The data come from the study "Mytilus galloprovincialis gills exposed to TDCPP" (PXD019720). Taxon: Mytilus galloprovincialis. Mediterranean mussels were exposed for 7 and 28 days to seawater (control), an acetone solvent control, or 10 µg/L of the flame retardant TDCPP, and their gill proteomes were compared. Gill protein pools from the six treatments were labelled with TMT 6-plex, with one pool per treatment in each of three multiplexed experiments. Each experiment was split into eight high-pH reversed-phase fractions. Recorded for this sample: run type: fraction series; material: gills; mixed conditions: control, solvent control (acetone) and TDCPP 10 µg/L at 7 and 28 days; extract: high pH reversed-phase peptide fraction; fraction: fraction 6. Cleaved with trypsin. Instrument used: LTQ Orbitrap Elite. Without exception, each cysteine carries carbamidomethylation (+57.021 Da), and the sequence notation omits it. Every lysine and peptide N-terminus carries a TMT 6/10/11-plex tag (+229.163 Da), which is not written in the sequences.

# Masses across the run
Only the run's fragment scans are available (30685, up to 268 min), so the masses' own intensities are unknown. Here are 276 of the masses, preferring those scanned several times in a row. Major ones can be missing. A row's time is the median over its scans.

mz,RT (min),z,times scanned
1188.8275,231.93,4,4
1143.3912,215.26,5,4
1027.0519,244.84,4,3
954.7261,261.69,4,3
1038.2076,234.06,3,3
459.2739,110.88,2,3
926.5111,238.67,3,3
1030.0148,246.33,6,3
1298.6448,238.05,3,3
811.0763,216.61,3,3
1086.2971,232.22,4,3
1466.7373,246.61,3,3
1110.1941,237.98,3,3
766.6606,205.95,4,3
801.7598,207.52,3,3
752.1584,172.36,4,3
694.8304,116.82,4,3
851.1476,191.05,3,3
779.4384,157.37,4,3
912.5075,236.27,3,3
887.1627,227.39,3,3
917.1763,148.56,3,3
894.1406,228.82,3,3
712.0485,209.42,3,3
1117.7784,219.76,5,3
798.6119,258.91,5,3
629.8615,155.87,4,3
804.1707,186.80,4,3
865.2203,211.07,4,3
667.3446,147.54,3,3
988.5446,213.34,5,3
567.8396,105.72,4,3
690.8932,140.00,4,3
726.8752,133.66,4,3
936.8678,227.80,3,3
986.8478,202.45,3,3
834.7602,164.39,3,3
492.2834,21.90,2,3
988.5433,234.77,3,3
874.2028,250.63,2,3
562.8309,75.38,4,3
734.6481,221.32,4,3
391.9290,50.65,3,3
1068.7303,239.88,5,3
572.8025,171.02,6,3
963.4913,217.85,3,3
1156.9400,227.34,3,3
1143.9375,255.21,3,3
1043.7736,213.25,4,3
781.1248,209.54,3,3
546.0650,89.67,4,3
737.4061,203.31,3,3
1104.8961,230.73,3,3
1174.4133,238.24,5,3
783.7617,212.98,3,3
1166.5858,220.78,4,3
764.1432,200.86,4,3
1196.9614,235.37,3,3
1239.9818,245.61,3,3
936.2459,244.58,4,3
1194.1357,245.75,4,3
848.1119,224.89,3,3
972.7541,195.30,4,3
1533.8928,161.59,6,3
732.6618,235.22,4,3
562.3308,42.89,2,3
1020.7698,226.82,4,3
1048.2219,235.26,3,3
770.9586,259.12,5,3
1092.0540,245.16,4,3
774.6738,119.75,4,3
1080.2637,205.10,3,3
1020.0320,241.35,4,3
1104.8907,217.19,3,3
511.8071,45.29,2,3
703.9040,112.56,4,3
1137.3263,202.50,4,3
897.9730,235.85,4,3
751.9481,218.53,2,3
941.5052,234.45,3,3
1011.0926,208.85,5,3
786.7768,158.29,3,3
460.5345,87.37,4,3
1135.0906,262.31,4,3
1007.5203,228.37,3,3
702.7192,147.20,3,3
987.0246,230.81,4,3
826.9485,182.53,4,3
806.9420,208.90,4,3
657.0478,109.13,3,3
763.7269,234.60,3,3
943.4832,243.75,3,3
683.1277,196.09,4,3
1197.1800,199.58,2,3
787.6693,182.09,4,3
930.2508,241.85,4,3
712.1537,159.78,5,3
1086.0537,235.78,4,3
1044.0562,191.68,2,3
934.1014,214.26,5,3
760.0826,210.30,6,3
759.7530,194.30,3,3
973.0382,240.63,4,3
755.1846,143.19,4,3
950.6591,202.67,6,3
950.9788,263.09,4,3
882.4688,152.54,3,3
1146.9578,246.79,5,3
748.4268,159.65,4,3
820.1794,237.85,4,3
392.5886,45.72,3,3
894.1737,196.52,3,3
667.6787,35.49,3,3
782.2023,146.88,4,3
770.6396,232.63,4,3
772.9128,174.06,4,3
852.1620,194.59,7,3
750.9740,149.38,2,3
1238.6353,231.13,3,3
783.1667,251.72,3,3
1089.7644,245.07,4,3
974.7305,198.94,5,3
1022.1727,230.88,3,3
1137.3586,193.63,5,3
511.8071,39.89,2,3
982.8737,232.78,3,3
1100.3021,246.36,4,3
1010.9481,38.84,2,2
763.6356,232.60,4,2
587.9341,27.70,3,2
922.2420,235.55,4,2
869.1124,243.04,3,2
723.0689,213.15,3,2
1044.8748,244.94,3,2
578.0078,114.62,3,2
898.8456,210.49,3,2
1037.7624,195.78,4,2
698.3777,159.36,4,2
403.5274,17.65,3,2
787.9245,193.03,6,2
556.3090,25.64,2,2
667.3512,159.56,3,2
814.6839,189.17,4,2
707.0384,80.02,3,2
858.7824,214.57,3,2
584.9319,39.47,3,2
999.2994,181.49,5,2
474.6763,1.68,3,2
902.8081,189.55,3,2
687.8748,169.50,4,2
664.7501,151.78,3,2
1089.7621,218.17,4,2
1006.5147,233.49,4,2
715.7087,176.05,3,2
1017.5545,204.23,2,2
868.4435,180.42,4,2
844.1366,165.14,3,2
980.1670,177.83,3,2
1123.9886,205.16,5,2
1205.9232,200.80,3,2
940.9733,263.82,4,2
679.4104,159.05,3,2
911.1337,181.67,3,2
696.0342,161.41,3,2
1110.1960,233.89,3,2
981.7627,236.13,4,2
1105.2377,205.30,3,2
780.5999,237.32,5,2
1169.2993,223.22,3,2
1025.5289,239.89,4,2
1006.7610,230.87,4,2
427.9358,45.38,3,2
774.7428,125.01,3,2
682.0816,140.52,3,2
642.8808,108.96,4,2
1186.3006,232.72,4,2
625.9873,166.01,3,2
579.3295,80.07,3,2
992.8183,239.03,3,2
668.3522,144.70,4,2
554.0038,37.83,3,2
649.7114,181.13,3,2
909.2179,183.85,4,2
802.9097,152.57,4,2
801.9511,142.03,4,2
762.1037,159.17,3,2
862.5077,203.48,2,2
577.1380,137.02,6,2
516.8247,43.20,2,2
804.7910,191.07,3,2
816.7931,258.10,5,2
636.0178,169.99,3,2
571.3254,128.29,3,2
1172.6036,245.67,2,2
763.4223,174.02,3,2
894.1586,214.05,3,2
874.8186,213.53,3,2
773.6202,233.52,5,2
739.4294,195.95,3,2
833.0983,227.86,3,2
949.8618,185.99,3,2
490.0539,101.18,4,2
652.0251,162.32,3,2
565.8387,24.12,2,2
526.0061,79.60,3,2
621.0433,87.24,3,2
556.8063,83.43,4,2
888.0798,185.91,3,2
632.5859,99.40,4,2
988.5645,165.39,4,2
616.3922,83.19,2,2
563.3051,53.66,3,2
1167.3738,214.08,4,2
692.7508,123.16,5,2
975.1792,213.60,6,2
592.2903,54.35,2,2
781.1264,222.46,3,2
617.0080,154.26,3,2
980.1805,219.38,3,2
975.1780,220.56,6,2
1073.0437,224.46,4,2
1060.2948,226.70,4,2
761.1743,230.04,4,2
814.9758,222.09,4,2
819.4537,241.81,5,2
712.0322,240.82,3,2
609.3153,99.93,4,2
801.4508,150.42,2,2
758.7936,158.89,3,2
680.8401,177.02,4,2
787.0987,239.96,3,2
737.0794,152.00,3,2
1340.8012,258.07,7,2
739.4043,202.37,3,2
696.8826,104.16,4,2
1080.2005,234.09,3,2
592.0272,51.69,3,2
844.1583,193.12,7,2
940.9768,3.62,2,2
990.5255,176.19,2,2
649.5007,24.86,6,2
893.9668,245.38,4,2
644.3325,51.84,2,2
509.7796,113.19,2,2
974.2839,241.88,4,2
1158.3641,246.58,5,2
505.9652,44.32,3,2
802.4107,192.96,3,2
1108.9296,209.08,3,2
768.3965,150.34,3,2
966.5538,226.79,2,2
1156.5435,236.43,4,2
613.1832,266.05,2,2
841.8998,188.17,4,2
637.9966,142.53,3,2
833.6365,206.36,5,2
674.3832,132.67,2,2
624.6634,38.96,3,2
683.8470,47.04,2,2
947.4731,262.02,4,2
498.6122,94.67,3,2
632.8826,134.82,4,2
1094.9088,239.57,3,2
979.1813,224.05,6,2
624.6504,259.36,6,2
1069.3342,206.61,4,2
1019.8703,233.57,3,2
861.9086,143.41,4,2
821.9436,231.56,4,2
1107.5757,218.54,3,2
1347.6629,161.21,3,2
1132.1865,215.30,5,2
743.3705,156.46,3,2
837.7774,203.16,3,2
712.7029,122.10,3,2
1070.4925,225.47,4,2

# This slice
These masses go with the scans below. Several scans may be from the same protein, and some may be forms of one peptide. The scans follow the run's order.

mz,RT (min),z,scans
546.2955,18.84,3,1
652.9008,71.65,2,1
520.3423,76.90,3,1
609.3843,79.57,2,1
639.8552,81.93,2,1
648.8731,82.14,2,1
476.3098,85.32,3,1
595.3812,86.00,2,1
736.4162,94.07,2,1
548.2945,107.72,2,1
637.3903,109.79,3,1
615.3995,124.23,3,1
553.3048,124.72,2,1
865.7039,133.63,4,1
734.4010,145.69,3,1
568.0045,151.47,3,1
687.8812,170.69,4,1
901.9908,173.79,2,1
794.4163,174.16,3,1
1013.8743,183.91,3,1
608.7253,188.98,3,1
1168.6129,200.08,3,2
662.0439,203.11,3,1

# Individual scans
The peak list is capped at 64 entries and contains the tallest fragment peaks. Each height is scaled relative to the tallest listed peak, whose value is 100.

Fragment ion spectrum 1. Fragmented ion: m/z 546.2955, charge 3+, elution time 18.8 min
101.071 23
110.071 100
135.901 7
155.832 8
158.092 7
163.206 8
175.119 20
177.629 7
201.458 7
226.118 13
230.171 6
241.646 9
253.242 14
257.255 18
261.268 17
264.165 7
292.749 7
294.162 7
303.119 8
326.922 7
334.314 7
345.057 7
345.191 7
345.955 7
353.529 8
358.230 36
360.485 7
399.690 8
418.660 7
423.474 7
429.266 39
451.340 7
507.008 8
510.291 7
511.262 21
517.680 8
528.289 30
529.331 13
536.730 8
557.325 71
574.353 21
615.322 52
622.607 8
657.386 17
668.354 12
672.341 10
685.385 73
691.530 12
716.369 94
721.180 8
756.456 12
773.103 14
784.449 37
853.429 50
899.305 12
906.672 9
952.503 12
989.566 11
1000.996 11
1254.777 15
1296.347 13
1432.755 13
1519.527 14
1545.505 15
Annotated peaks: 175.119 -> y1 +R, 528.289 -> y4 +PQQ, 615.322 -> y5 +S, 716.369 -> y6 +T, 853.429 -> y7 +H, 952.503 -> y8 +V, 358.230 -> b1 +Q, 429.266 -> b2 +A, 557.325 -> b3 +Q, 685.385 -> b4 +Q, 784.449 -> b5 +V, 158.092 -> y1-NH3, 511.262 -> y4-NH3, 668.354 -> b4-NH3, 529.331 -> a3, 657.386 -> a4, 756.456 -> a5, 226.118 -> internal-PQ, 101.071 -> Q immonium, 110.071 -> H immonium, 230.171 -> tag ion
Sequences that fit:
- QAQQVHTSPQQR | high
Protein: AKNA (MGAL_10B015977, A0A8B6EZA7)

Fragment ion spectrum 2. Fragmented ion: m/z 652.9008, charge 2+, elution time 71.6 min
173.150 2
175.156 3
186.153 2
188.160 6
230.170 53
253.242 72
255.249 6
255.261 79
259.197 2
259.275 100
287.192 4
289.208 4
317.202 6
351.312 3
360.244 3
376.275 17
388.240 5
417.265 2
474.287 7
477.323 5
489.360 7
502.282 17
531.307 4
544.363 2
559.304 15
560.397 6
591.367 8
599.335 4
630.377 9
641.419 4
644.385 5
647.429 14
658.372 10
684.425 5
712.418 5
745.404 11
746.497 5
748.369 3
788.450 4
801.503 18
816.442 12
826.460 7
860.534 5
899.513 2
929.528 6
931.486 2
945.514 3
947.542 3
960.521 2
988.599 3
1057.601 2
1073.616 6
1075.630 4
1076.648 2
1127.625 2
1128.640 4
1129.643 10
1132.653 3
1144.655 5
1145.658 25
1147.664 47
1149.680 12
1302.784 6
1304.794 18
Annotated peaks: 376.275 -> y1 +K, 489.360 -> y2 +L, 560.397 -> y3 +A, 647.429 -> y4 +S, 746.497 -> y5 +V, 860.534 -> y6 +N, 988.599 -> y7 +Q, 317.202 -> b1 +S, 559.304 -> b3 +QN, 658.372 -> b4 +V, 745.404 -> b5 +S, 816.442 -> b6 +A, 929.528 -> b7 +L, 289.208 -> a1, 417.265 -> a2, 531.307 -> a3, 630.377 -> a4, 788.450 -> a6, 644.385 -> p-NH3 2+, 1304.794 -> p, 230.170 -> tag ion
Sequences that fit:
- SQNVSALK | high
Protein: Dynein regulatory complex subunit 4 (MGAL_10B047056, A0A8B6FMQ5)
Likely interfering peptide: GTNPLNTK (2+), giving 388.240 -> b2, 477.323 -> y2, 502.282 -> b3, 591.367 -> y3, 599.335 -> b4, 712.418 -> b5, 801.503 -> y5, 826.460 -> b6

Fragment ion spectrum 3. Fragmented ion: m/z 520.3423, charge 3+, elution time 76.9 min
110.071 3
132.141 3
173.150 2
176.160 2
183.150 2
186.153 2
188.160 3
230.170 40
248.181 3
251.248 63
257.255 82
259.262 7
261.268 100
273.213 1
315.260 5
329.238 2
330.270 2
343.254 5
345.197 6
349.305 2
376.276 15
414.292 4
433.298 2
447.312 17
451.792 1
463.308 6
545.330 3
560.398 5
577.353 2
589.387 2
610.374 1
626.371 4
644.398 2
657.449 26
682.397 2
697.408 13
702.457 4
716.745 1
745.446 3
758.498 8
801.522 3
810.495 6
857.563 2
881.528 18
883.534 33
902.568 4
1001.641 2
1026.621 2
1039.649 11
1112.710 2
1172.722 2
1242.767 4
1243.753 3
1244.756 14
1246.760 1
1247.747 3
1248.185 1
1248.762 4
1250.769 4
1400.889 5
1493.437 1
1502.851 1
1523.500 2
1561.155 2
Annotated peaks: 376.276 -> y1 +K, 447.312 -> y2 +A, 560.398 -> y3 +I, 657.449 -> y4 +P, 758.498 -> y5 +T, 857.563 -> y6 +V, 345.197 -> b1 +D, 702.457 -> b2 +K, 801.522 -> b3 +V, 902.568 -> b4 +T, 451.792 -> b4 2+, 1112.710 -> b6 +PI, 230.170 -> tag ion
Sequences that fit:
- DKVTPIAK | high
Protein: Counting factor associated protein D (MGAL_10B055148, A0A8B6BSD4)

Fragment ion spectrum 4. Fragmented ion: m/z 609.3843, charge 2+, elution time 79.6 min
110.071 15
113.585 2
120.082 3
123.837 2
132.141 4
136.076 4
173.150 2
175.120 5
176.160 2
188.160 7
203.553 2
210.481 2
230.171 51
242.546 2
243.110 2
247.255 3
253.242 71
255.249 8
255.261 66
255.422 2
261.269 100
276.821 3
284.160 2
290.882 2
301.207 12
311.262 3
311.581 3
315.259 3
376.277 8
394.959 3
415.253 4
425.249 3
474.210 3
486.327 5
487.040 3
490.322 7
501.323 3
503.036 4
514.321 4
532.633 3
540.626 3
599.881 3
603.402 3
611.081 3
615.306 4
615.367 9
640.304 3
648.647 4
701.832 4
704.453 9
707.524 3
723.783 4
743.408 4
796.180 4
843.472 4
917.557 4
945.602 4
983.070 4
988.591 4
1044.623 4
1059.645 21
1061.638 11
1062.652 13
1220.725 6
Annotated peaks: 376.277 -> y1 +K, 490.322 -> y2 +N, 603.402 -> y3 +L, 704.453 -> y4 +T, 917.557 -> y6 +NV, 301.207 -> b1 +A, 415.253 -> b2 +N, 514.321 -> b3 +V, 615.367 -> b4 +T, 486.327 -> a3, 230.171 -> tag ion
Sequences that fit:
- ANVTLNK | low
- ANVTINK | low
Mass alone cannot separate the I and L versions.
Protein: CCDC144C-like coiled-coil domain-containing protein (MGAL_10B083264, A0A8B6CV90), if the peptide is right

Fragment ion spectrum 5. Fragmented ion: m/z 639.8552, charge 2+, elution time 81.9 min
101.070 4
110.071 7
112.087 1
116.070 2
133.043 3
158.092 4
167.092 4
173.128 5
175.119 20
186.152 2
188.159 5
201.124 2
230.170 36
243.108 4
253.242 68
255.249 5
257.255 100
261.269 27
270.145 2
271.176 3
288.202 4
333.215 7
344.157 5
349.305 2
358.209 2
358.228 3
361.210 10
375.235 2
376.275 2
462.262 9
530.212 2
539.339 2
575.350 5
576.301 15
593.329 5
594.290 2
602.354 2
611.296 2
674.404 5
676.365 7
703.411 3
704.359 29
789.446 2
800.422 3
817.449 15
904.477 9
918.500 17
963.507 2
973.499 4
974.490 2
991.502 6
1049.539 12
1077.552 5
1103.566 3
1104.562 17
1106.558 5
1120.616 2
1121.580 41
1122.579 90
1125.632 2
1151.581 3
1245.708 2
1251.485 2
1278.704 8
Annotated peaks: 175.119 -> y1 +R, 576.301 -> y4 +NRM, 704.359 -> y5 +Q, 918.500 -> y7 +TI, 361.210 -> b1 +M, 462.262 -> b2 +T, 575.350 -> b3 +I, 703.411 -> b4 +Q, 817.449 -> b5 +N, 158.092 -> y1-NH3, 800.422 -> b5-NH3, 333.215 -> a1, 1278.704 -> p, 101.070 -> Q immonium, 112.087 -> R-NH3 immonium, 230.170 -> tag ion
Sequences that fit:
- MTIQNRMR | fairly high
Protein: CD109 antigen (MGAL_10B009140, A0A8B6GYA0)

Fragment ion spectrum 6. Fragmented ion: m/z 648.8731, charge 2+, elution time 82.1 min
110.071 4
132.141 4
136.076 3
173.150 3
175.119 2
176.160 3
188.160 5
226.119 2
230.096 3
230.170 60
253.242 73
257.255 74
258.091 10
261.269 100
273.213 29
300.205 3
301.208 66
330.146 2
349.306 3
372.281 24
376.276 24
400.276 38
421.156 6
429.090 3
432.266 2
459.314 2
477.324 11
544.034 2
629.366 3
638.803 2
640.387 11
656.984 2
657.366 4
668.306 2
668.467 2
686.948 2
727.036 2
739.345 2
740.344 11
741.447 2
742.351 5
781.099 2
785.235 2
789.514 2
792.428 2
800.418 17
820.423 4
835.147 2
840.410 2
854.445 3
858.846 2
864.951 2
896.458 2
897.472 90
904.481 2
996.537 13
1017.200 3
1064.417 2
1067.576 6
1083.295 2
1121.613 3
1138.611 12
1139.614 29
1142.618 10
Annotated peaks: 376.276 -> y1 +K, 477.324 -> y2 +T, 640.387 -> y3 +Y, 800.418 -> y4 +C, 897.472 -> y5 +P, 996.537 -> y6 +V, 301.208 -> b1 +A, 400.276 -> b2 +V, 657.366 -> b4 +PC, 820.423 -> b5 +Y, 459.314 -> y2-H2O, 273.213 -> a1, 372.281 -> a2, 629.366 -> a4, 792.428 -> a5, 230.096 -> internal-PC-CO, 258.091 -> internal-PC, 421.156 -> internal-PCY, 136.076 -> Y immonium, 230.170 -> tag ion
Sequences that fit:
- AVPCYTK | high
Protein: Sperm-associated antigen 1 (MGAL_10B075671, A0A8B6DFC3)

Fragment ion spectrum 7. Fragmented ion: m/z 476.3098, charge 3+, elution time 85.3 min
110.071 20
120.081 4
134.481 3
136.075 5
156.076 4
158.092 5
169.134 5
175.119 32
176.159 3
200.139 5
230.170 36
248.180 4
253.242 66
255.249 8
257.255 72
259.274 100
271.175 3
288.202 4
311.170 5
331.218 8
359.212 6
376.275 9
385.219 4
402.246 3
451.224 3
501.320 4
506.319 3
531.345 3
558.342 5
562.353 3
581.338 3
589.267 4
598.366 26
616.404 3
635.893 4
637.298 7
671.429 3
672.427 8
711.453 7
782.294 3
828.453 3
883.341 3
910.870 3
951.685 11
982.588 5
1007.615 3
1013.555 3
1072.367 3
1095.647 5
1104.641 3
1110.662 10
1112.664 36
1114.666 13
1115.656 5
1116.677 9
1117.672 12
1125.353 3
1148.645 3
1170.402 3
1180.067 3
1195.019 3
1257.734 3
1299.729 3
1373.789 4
Annotated peaks: 175.119 -> y1 +R, 288.202 -> y2 +I, 402.246 -> y3 +N, 598.366 -> y5 +PV, 711.453 -> y6 +L, 359.212 -> b1 +E, 158.092 -> y1-NH3, 271.175 -> y2-NH3, 385.219 -> y3-NH3, 581.338 -> y5-NH3, 331.218 -> a1, 230.170 -> tag ion
Sequences that fit:
- EKLPVNIR | high
Protein: Uncharacterized protein (MGAL_10B063162, A0A8B6H3J0)

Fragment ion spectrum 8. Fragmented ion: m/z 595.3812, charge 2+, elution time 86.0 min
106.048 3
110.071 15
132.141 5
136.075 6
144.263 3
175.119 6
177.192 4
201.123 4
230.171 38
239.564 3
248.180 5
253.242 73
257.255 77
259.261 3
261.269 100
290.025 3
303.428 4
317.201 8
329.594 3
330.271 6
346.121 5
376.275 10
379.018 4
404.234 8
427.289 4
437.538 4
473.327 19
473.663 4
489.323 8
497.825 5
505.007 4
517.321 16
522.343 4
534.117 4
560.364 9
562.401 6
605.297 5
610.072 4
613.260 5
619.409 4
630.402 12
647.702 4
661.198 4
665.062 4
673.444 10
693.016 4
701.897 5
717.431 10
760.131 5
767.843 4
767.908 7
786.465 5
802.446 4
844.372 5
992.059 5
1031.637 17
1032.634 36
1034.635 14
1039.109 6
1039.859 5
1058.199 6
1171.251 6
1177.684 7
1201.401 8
Annotated peaks: 376.275 -> y1 +K, 473.327 -> y2 +P, 560.364 -> y3 +S, 673.444 -> y4 +I, 317.201 -> b1 +S, 404.234 -> b2 +S, 517.321 -> b3 +I, 630.402 -> b4 +I, 717.431 -> b5 +S, 489.323 -> a3, 230.171 -> tag ion
Sequences that fit:
- SSIISPK | fairly high
Protein: Uncharacterized protein (MGAL_10B085029, A0A8B6CNI5)

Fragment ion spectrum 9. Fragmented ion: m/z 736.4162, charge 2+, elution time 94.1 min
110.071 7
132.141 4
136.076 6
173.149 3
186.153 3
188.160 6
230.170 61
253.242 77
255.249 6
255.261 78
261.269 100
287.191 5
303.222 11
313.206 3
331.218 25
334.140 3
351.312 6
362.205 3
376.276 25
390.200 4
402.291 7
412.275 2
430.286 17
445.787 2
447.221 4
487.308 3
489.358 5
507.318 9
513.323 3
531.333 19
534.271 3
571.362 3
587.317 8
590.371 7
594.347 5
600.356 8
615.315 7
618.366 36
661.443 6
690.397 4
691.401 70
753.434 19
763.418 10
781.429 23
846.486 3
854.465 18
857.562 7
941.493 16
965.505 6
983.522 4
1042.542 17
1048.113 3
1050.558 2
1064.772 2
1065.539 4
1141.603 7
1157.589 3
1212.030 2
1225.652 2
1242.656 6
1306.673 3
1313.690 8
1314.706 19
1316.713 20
Annotated peaks: 376.276 -> y1 +K, 507.318 -> y2 +M, 594.347 -> y3 +S, 691.401 -> y4 +P, 854.465 -> y5 +Y, 941.493 -> y6 +S, 1042.542 -> y7 +T, 1141.603 -> y8 +V, 331.218 -> b1 +T, 430.286 -> b2 +V, 531.333 -> b3 +T, 618.366 -> b4 +S, 781.429 -> b5 +Y, 965.505 -> b7 +PS, 412.275 -> b2-H2O, 513.323 -> b3-H2O, 600.356 -> b4-H2O, 763.418 -> b5-H2O, 303.222 -> a1, 402.291 -> a2, 590.371 -> a4, 753.434 -> a5, 136.076 -> Y immonium, 230.170 -> tag ion
Sequences that fit:
- TVTSYPSMK | high
Protein: Protein DJ-1 (MGAL_10B078820, A0A8B6HEF8)

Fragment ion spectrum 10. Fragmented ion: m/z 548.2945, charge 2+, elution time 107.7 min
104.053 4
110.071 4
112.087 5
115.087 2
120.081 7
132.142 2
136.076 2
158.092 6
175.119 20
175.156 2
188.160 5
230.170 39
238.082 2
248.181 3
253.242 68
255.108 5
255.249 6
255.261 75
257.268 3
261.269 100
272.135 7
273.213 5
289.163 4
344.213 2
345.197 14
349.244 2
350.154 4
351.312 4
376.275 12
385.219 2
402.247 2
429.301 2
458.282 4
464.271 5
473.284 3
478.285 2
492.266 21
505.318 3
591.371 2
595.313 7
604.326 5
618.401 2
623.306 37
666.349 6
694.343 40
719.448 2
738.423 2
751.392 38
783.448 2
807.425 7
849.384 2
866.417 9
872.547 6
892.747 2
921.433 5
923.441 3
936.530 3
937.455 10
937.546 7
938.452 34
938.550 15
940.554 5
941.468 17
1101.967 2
Annotated peaks: 175.119 -> y1 +R, 289.163 -> y2 +N, 402.247 -> y3 +L, 473.284 -> y4 +A, 604.326 -> y5 +M, 751.392 -> y6 +F, 345.197 -> b1 +D, 492.266 -> b2 +F, 623.306 -> b3 +M, 694.343 -> b4 +A, 807.425 -> b5 +L, 158.092 -> y1-NH3, 272.135 -> y2-NH3, 385.219 -> y3-NH3, 464.271 -> a2, 595.313 -> a3, 666.349 -> a4, 350.154 -> internal-FMA, 104.053 -> M immonium, 112.087 -> R-NH3 immonium, 120.081 -> F immonium, 230.170 -> tag ion
Sequences that fit:
- DFMALNR | high
Protein: Cilia- and flagella-associated protein 77 (MGAL_10B044027, A0A8B6F8W6)

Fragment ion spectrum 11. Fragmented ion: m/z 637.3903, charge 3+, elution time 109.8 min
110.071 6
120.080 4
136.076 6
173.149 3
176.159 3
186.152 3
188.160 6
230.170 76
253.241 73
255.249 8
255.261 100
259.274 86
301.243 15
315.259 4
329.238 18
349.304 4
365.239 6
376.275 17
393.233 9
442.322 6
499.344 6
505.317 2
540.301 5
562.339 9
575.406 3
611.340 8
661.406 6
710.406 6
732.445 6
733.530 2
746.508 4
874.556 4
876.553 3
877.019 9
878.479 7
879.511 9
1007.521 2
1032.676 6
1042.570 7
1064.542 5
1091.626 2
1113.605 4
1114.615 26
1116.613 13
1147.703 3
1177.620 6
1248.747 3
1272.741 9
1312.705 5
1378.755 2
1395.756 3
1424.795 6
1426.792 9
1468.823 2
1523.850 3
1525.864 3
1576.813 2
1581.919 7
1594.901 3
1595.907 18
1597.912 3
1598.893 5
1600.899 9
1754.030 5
Annotated peaks: 376.275 -> y1 +K, 733.530 -> y2 +K, 1032.676 -> y5 +EGI, 1147.703 -> y6 +D, 1248.747 -> y7 +T, 1468.823 -> y9 +GY, 1581.919 -> y10 +L, 329.238 -> b1 +V, 442.322 -> b2 +L, 499.344 -> b3 +G, 878.479 -> b6 +YTD, 1007.521 -> b7 +E, 1064.542 -> b8 +G, 1177.620 -> b9 +I, 301.243 -> a1, 136.076 -> Y immonium, 230.170 -> tag ion
Sequences that fit:
- VLGYTDEGIKK | high
Protein: a variant or close relative of Lipocalin/cytosolic fatty-acid binding domain-containing protein (MGAL_10B080599, A0A8B6DQX4)

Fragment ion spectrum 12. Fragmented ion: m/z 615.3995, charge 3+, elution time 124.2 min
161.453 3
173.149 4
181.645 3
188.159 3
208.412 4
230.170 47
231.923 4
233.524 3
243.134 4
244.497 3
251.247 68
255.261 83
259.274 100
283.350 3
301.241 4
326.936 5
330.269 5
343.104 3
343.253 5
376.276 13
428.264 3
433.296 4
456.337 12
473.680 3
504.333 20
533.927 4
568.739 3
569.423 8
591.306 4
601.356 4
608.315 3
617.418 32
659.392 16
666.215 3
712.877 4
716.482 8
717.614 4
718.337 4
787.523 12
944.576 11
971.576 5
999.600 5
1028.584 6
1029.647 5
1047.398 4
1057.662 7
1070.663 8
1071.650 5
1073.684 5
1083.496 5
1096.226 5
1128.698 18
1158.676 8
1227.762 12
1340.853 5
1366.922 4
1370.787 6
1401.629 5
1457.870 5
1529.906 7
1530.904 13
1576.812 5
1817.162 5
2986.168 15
Annotated peaks: 376.276 -> y1 +K, 504.333 -> y2 +Q, 617.418 -> y3 +L, 716.482 -> y4 +V, 787.523 -> y5 +A, 1029.647 -> y7 +EL, 1158.676 -> y8 +E, 944.576 -> b4, 1057.662 -> b5 +L, 1128.698 -> b6 +A, 1227.762 -> b7 +V, 1340.853 -> b8 +L, 301.241 -> a1, 230.170 -> tag ion
Sequences that fit:
- VKEELAVLQK | high
Protein: Dynein regulatory complex subunit 4 (MGAL_10B047056, A0A8B6FMQ5)

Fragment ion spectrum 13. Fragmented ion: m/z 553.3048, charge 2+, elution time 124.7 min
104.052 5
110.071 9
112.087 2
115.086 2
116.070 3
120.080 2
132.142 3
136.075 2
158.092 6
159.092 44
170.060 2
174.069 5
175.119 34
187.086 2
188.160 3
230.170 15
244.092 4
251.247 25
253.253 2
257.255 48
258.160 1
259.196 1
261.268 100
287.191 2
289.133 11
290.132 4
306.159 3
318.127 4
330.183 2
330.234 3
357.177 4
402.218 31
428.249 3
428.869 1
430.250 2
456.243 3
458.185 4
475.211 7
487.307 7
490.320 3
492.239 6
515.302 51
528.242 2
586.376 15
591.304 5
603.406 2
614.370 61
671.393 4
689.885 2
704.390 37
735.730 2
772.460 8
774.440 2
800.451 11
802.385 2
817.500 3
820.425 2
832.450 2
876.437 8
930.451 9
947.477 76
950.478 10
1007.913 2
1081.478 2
Annotated peaks: 175.119 -> y1 +R, 306.159 -> y2 +M, 492.239 -> y3 +W, 591.304 -> y4 +V, 704.390 -> y5 +L, 287.191 -> b1 +G, 402.218 -> b2 +D, 515.302 -> b3 +L, 614.370 -> b4 +V, 800.451 -> b5 +W, 158.092 -> y1-NH3, 289.133 -> y2-NH3, 475.211 -> y3-NH3, 802.385 -> y6-NH3, 259.196 -> a1, 487.307 -> a3, 586.376 -> a4, 772.460 -> a5, 290.132 -> internal-WM-CO, 318.127 -> internal-WM, 104.052 -> M immonium, 112.087 -> R-NH3 immonium, 159.092 -> W immonium, 230.170 -> tag ion
Sequences that fit:
- GDLVWMR | high
Protein: C1q domain-containing protein (MGAL_10B055842, A0A8B6D3X0)

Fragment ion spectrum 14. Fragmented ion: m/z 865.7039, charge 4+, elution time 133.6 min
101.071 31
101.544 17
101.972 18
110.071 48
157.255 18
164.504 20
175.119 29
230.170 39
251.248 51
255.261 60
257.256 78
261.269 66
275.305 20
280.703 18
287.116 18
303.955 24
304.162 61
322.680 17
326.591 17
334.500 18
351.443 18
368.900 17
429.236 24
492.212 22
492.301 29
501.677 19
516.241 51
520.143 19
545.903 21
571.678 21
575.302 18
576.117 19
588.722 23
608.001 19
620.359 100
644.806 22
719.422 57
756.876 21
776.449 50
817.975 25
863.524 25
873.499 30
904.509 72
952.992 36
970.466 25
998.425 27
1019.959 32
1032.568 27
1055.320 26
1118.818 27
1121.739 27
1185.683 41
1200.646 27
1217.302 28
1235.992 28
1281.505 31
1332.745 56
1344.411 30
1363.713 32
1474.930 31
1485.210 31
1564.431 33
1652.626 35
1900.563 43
Annotated peaks: 175.119 -> y1 +R, 304.162 -> y2 +E, 516.241 -> y4 +PD, 873.499 -> y5 +K, 1185.683 -> y8 +QAL, 1332.745 -> y9 +F, 952.992 -> y14 2+, 492.301 -> b2 +YV, 620.359 -> b3 +Q, 719.422 -> b4 +V, 776.449 -> b5 +G, 904.509 -> b6 +Q, 1032.568 -> b7 +Q, 101.071 -> Q immonium, 110.071 -> H immonium, 230.170 -> tag ion
Sequences that fit:
- YVQVGQQVETGHEESQVFQALKPDER | high
Protein: Heat shock 70 kDa protein (MGAL_10B050492, A0A8B6ET28)

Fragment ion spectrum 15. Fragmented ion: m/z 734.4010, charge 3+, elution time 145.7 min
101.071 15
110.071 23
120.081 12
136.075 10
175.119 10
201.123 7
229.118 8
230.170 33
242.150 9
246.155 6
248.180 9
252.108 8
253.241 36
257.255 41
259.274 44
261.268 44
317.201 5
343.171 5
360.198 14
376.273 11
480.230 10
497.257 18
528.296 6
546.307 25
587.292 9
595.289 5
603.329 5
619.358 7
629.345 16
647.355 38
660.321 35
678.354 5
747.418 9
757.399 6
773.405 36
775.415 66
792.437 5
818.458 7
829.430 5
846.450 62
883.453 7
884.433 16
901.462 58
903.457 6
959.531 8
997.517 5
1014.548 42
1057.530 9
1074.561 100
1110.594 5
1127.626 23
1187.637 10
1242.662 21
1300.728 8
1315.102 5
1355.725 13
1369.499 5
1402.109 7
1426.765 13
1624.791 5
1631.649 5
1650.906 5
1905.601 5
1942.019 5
Annotated peaks: 175.119 -> y1 +R, 246.155 -> y2 +A, 360.198 -> y3 +N, 497.257 -> y4 +H, 660.321 -> y5 +Y, 773.405 -> y6 +L, 901.462 -> y7 +Q, 1014.548 -> y8 +L, 1127.626 -> y9 +L, 1242.662 -> y10 +D, 1355.725 -> y11 +L, 1426.765 -> y12 +A, 317.201 -> b1 +S, 546.307 -> b3 +QT, 647.355 -> b4 +T, 775.415 -> b5 +Q, 846.450 -> b6 +A, 959.531 -> b7 +L, 1074.561 -> b8 +D, 1187.637 -> b9 +L, 1300.728 -> b10 +L, 343.171 -> y3-NH3, 480.230 -> y4-NH3, 884.433 -> y7-NH3, 997.517 -> y8-NH3, 1110.594 -> y9-NH3, 528.296 -> b3-H2O, 629.345 -> b4-H2O, 757.399 -> b5-H2O, 829.430 -> b6-NH3, 1057.530 -> b8-NH3, 619.358 -> a4, 747.418 -> a5, 818.458 -> a6, 201.123 -> internal-LD-CO, 229.118 -> internal-LD, 242.150 -> internal-LQ, 252.108 -> internal-HN, 101.071 -> Q immonium, 110.071 -> H immonium, 136.075 -> Y immonium, 230.170 -> tag ion
Sequences that fit:
- SQTTQALDLLQLYHNAR | high
Protein: Uncharacterized protein (AM593_03542, A0A3L5TRI1)

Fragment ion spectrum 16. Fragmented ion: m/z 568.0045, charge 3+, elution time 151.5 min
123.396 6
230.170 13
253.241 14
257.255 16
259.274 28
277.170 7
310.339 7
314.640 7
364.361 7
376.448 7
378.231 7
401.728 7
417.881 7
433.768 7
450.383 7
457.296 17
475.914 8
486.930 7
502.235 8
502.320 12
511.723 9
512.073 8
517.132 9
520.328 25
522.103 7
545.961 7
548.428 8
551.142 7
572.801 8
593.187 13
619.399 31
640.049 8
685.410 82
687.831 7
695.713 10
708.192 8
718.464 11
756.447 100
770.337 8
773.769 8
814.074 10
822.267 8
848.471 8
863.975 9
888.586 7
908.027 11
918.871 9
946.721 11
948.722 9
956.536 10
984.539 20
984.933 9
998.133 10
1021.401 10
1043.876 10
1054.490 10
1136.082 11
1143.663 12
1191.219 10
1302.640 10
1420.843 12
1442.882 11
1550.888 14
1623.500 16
Annotated peaks: 520.328 -> y3 +GSK, 619.399 -> y4 +V, 718.464 -> y5 +V, 457.296 -> b2 +NL, 685.410 -> b4 +LD, 756.447 -> b5 +A, 984.539 -> b7 +PM, 502.320 -> y3-H2O, 230.170 -> tag ion
Sequences that fit:
- NLLDAPMVVGSK | high
Protein: Dolichyl-diphosphooligosaccharide--protein glycosyltransferase 48 kDa subunit (MGAL_10B064846, A0A8B6EYM9)

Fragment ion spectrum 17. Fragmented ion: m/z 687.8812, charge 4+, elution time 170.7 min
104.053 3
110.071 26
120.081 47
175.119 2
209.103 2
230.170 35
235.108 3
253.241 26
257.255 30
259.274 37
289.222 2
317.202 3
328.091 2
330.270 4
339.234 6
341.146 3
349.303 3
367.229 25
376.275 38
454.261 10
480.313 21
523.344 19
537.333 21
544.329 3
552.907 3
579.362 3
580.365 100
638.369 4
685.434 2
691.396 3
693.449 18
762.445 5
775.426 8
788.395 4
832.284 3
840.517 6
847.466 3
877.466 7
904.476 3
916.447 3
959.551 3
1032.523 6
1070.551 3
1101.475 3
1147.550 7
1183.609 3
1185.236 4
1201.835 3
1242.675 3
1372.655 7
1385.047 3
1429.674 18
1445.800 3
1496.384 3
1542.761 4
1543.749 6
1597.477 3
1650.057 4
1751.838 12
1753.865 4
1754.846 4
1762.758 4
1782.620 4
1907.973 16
Annotated peaks: 376.275 -> y1 +K, 523.344 -> y2 +F, 580.365 -> y3 +G, 693.449 -> y4 +L, 840.517 -> y5 +F, 367.229 -> b1 +H, 480.313 -> b2 +I, 537.333 -> b3 +G, 762.445 -> b6 +PGA, 877.466 -> b7 +D, 775.426 -> b11 2+, 339.234 -> a1, 341.146 -> internal-PGAD, 544.329 -> internal-EKG, 104.053 -> M immonium, 110.071 -> H immonium, 120.081 -> F immonium, 230.170 -> tag ion
Sequences that fit:
- HIGPGADEKGEMLDFLGFK | high
Protein: Uncharacterized protein (MGAL_10B073385, A0A8B6E7T2)

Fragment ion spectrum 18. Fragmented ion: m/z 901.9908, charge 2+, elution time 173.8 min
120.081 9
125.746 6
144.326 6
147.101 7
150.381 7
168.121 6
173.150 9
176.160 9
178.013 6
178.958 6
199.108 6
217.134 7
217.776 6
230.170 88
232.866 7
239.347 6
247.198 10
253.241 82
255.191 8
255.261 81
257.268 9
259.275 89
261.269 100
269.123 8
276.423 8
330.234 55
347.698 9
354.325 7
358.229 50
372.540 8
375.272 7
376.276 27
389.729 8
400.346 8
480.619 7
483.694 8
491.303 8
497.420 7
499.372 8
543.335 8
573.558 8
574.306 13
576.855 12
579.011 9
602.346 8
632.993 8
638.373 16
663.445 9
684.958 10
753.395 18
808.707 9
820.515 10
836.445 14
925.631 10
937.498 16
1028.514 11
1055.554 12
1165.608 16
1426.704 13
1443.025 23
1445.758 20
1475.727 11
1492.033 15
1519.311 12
Annotated peaks: 376.276 -> y1 +K, 491.303 -> y2 +D, 638.373 -> y3 +F, 753.395 -> y4 +D, 1445.758 -> y10, 358.229 -> b1 +Q, 602.346 -> b3 +PF, 836.445 -> b5 +FS, 937.498 -> b6 +T, 1165.608 -> b8 +ID, 330.234 -> a1, 120.081 -> F immonium, 230.170 -> tag ion
Sequences that fit:
- QPFFSTIDFDK | high
Protein: Ribosomal protein S6 kinase (MGAL_10B027742, A0A8B6C8G8)

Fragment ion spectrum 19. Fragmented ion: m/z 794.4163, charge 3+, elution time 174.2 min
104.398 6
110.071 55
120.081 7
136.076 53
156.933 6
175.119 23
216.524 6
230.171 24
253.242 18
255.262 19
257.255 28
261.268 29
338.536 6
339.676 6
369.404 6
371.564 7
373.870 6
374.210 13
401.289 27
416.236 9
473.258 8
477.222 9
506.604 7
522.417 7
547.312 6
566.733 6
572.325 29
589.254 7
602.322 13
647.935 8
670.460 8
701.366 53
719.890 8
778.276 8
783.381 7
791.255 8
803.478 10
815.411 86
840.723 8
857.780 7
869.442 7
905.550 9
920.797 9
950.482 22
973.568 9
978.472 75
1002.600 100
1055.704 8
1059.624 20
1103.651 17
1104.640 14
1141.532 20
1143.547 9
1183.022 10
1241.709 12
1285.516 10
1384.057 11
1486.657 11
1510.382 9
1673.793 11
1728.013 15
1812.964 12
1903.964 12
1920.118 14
Annotated peaks: 175.119 -> y1 +R, 401.289 -> y3 +LI, 905.550 -> y7, 1002.600 -> y8 +P, 1103.651 -> y9 +T, 416.236 -> b2 +AD, 473.258 -> b3 +G, 572.325 -> b4 +V, 701.366 -> b5 +E, 815.411 -> b6 +N, 978.472 -> b7 +Y, 1141.532 -> b8 +Y, 950.482 -> a7, 374.210 -> internal-PYL, 602.322 -> internal-PYLID, 110.071 -> H immonium, 136.076 -> Y immonium, 230.171 -> tag ion
Sequences that fit:
- ADGVENYYHTPYLIDLIR | high
Protein: CD109 antigen (MGAL_10B009140, A0A8B6GYA0)

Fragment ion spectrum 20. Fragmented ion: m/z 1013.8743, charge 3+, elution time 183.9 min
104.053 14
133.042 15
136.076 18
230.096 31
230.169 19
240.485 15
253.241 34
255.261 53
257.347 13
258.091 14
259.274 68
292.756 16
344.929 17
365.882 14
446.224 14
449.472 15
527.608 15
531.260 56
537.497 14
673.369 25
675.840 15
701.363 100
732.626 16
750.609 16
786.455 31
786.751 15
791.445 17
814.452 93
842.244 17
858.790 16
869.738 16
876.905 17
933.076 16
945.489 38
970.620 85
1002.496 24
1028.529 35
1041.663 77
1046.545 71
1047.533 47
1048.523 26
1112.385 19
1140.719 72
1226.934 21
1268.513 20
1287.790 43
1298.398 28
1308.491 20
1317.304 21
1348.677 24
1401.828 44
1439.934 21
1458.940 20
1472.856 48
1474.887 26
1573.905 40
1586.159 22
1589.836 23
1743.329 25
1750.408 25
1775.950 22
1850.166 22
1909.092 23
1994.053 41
Annotated peaks: 970.620 -> y6, 1041.663 -> y7 +A, 1140.719 -> y8 +V, 1287.790 -> y9 +F, 1401.828 -> y10 +N, 1472.856 -> y11 +A, 1573.905 -> y12 +T, 1994.053 -> y15 +PCY, 531.260 -> b3 +ADN(deam), 701.363 -> b5 +GL, 814.452 -> b6 +L, 945.489 -> b7 +M, 1046.545 -> b8 +T, 1028.529 -> b8-H2O, 673.369 -> a5, 786.455 -> a6, 230.096 -> internal-PC-CO, 258.091 -> internal-PC, 104.053 -> M immonium, 133.042 -> C(cam) immonium, 136.076 -> Y immonium, 230.169 -> tag ion
Sequences that fit:
- ADN(deam)GLLMTPCYTANFVAPEVLKR | high
Protein: Ribosomal protein S6 kinase (MGAL_10B027742, A0A8B6C8G8)

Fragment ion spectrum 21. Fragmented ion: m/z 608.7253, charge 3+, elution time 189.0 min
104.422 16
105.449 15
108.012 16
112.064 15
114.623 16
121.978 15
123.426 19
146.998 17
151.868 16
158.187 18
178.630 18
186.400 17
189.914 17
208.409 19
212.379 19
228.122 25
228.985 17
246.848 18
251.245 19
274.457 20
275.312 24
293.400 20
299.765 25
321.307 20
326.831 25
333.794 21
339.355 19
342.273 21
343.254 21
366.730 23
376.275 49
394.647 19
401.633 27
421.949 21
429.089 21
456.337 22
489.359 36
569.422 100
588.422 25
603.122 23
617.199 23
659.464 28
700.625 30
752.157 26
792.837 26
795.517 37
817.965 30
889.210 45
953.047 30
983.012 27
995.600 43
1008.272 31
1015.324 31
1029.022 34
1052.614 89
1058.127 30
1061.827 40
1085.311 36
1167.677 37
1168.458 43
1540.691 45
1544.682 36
Annotated peaks: 376.275 -> y1 +K, 489.359 -> y2 +L, 588.422 -> y3 +V, 659.464 -> y4 +A, 343.254 -> b1 +I, 456.337 -> b2 +I, 569.422 -> b3 +I, 795.517 -> b5 +PE, 995.600 -> b7 +EA, 1052.614 -> b8 +G
Sequences that fit:
- IIIPEEAGLAVLK | medium
- LIIPEEAGLAVLK | very low
Mass alone cannot separate the I and L versions.
Protein: Heat shock 70 kDa protein (MGAL_10B050492, A0A8B6ET28)

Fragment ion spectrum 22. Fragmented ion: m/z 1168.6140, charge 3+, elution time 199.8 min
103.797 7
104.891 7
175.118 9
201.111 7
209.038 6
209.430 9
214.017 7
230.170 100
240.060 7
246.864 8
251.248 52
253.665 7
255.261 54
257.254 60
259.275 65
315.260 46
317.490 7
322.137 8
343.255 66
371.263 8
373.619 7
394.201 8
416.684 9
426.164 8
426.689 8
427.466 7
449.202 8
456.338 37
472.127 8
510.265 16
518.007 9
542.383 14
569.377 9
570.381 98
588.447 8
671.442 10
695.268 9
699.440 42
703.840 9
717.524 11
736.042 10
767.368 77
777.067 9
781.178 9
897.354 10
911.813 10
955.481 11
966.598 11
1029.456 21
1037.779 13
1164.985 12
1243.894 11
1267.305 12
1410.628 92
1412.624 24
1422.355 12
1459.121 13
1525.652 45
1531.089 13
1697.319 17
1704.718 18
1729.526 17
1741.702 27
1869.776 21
Annotated peaks: 175.118 -> y1 +R, 510.265 -> y4 +FTS, 767.368 -> y6 +QE, 1029.456 -> y8 +FD, 1410.628 -> y11 +AFY, 1525.652 -> y12 +D, 1741.702 -> y14 +TD, 1869.776 -> y15 +Q, 343.255 -> b1 +I, 456.338 -> b2 +L, 570.381 -> b3 +N, 315.260 -> a1, 542.383 -> a3, 426.164 -> internal-YFD, 699.440 -> internal-PPFK, 230.170 -> tag ion
Sequences that fit:
- ILNPPFKPAVVQTDDAFYFDQEFTSR | fairly high
Protein: Ribosomal protein S6 kinase (MGAL_10B027742, A0A8B6C8G8)

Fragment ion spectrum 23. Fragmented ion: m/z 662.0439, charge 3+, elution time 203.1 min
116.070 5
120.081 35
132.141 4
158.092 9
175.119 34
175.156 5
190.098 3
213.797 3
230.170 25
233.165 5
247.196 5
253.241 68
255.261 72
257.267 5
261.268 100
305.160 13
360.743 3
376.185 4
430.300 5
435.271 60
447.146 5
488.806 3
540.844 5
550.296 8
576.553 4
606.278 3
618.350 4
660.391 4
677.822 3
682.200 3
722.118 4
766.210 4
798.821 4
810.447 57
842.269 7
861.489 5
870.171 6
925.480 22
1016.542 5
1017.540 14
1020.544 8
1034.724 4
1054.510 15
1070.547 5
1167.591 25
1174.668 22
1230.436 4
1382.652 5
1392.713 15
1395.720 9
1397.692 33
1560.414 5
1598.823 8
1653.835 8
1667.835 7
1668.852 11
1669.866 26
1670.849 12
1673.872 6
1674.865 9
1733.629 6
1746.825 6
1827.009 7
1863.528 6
Annotated peaks: 175.119 -> y1 +R, 435.271 -> y3 +LF, 550.296 -> y4 +D, 810.447 -> y6 +FI, 925.480 -> y7 +D, 1054.510 -> y8 +E, 1167.591 -> y9 +L, 1397.692 -> y11 +TE, 1174.668 -> b6, 158.092 -> y1-NH3, 305.160 -> y2-NH3, 376.185 -> internal-DFI, 120.081 -> F immonium, 230.170 -> tag ion
Sequences that fit:
- KTELEDFIDLFR | high
Protein: Heat shock 70 kDa protein (MGAL_10B050492, A0A8B6ET28)

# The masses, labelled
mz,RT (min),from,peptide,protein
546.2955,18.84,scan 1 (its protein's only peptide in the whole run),QAQQVHTSPQQR,AKNA (A0A8B6EZA7) (rests on one peptide)
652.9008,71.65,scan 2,SQNVSALK,Dynein regulatory complex subunit 4 (A0A8B6FMQ5)
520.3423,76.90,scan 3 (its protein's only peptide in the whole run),DKVTPIAK,Counting factor associated protein D (A0A8B6BSD4) (rests on one peptide)
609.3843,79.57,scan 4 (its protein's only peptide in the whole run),ANVTLNK (only a guess),"CCDC144C-like coiled-coil domain-containing protein (A0A8B6CV90), if the peptide is right (rests on one peptide)"
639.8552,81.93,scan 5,MTIQNRMR,CD109 antigen (A0A8B6GYA0)
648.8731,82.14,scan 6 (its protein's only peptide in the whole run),AVPCYTK,Sperm-associated antigen 1 (A0A8B6DFC3) (rests on one peptide)
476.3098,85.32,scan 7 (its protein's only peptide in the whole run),EKLPVNIR,Uncharacterized protein (A0A8B6H3J0) (rests on one peptide)
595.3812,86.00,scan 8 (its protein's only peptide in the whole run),SSIISPK,Uncharacterized protein (A0A8B6CNI5) (rests on one peptide)
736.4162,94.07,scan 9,TVTSYPSMK,Protein DJ-1 (A0A8B6HEF8)
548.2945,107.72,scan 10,DFMALNR,Cilia- and flagella-associated protein 77 (A0A8B6F8W6)
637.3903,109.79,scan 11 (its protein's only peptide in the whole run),VLGYTDEGIKK,a variant or close relative of Lipocalin/cytosolic fatty-acid binding domain-containing protein (A0A8B6DQX4) (rests on one peptide)
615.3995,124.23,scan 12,VKEELAVLQK,Dynein regulatory complex subunit 4 (A0A8B6FMQ5)
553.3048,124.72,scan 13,GDLVWMR,C1q domain-containing protein (A0A8B6D3X0)
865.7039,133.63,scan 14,YVQVGQQVETGHEESQVFQALKPDER,Heat shock 70 kDa protein (A0A8B6ET28)
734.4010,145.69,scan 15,SQTTQALDLLQLYHNAR,Uncharacterized protein (A0A3L5TRI1)
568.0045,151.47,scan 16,NLLDAPMVVGSK,Dolichyl-diphosphooligosaccharide--protein glycosyltransferase 48 kDa subunit (A0A8B6EYM9)
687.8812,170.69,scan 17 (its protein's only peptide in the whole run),HIGPGADEKGEMLDFLGFK,Uncharacterized protein (A0A8B6E7T2) (rests on one peptide)
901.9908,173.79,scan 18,QPFFSTIDFDK,Ribosomal protein S6 kinase (A0A8B6C8G8)
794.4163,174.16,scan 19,ADGVENYYHTPYLIDLIR,CD109 antigen (A0A8B6GYA0)
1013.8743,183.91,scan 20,ADN(deam)GLLMTPCYTANFVAPEVLKR,Ribosomal protein S6 kinase (A0A8B6C8G8)
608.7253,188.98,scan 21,IIIPEEAGLAVLK (I or L uncertain),Heat shock 70 kDa protein (A0A8B6ET28)
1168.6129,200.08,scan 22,ILNPPFKPAVVQTDDAFYFDQEFTSR,Ribosomal protein S6 kinase (A0A8B6C8G8)
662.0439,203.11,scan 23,KTELEDFIDLFR,Heat shock 70 kDa protein (A0A8B6ET28)

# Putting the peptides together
- Scans 2 and 12: 2 peptides of Dynein regulatory complex subunit 4 (MGAL_10B047056, A0A8B6FMQ5). These scans cover residues 409-416 and 577-586 of its 769 residues.
- Scans 5 and 19: 2 peptides of CD109 antigen (MGAL_10B009140, A0A8B6GYA0). These scans cover residues 928-945 and 1513-1520 of its 1589 residues.
- Scans 14, 21 and 23: 3 peptides of Heat shock 70 kDa protein (MGAL_10B050492, A0A8B6ET28). These scans cover residues 282-293, 412-424 and 479-504 of its 578 residues.
- Scans 18, 20 and 22: 3 peptides of Ribosomal protein S6 kinase (MGAL_10B027742, A0A8B6C8G8). These scans cover residues 315-325, 330-355 and 563-585 of its 732 residues.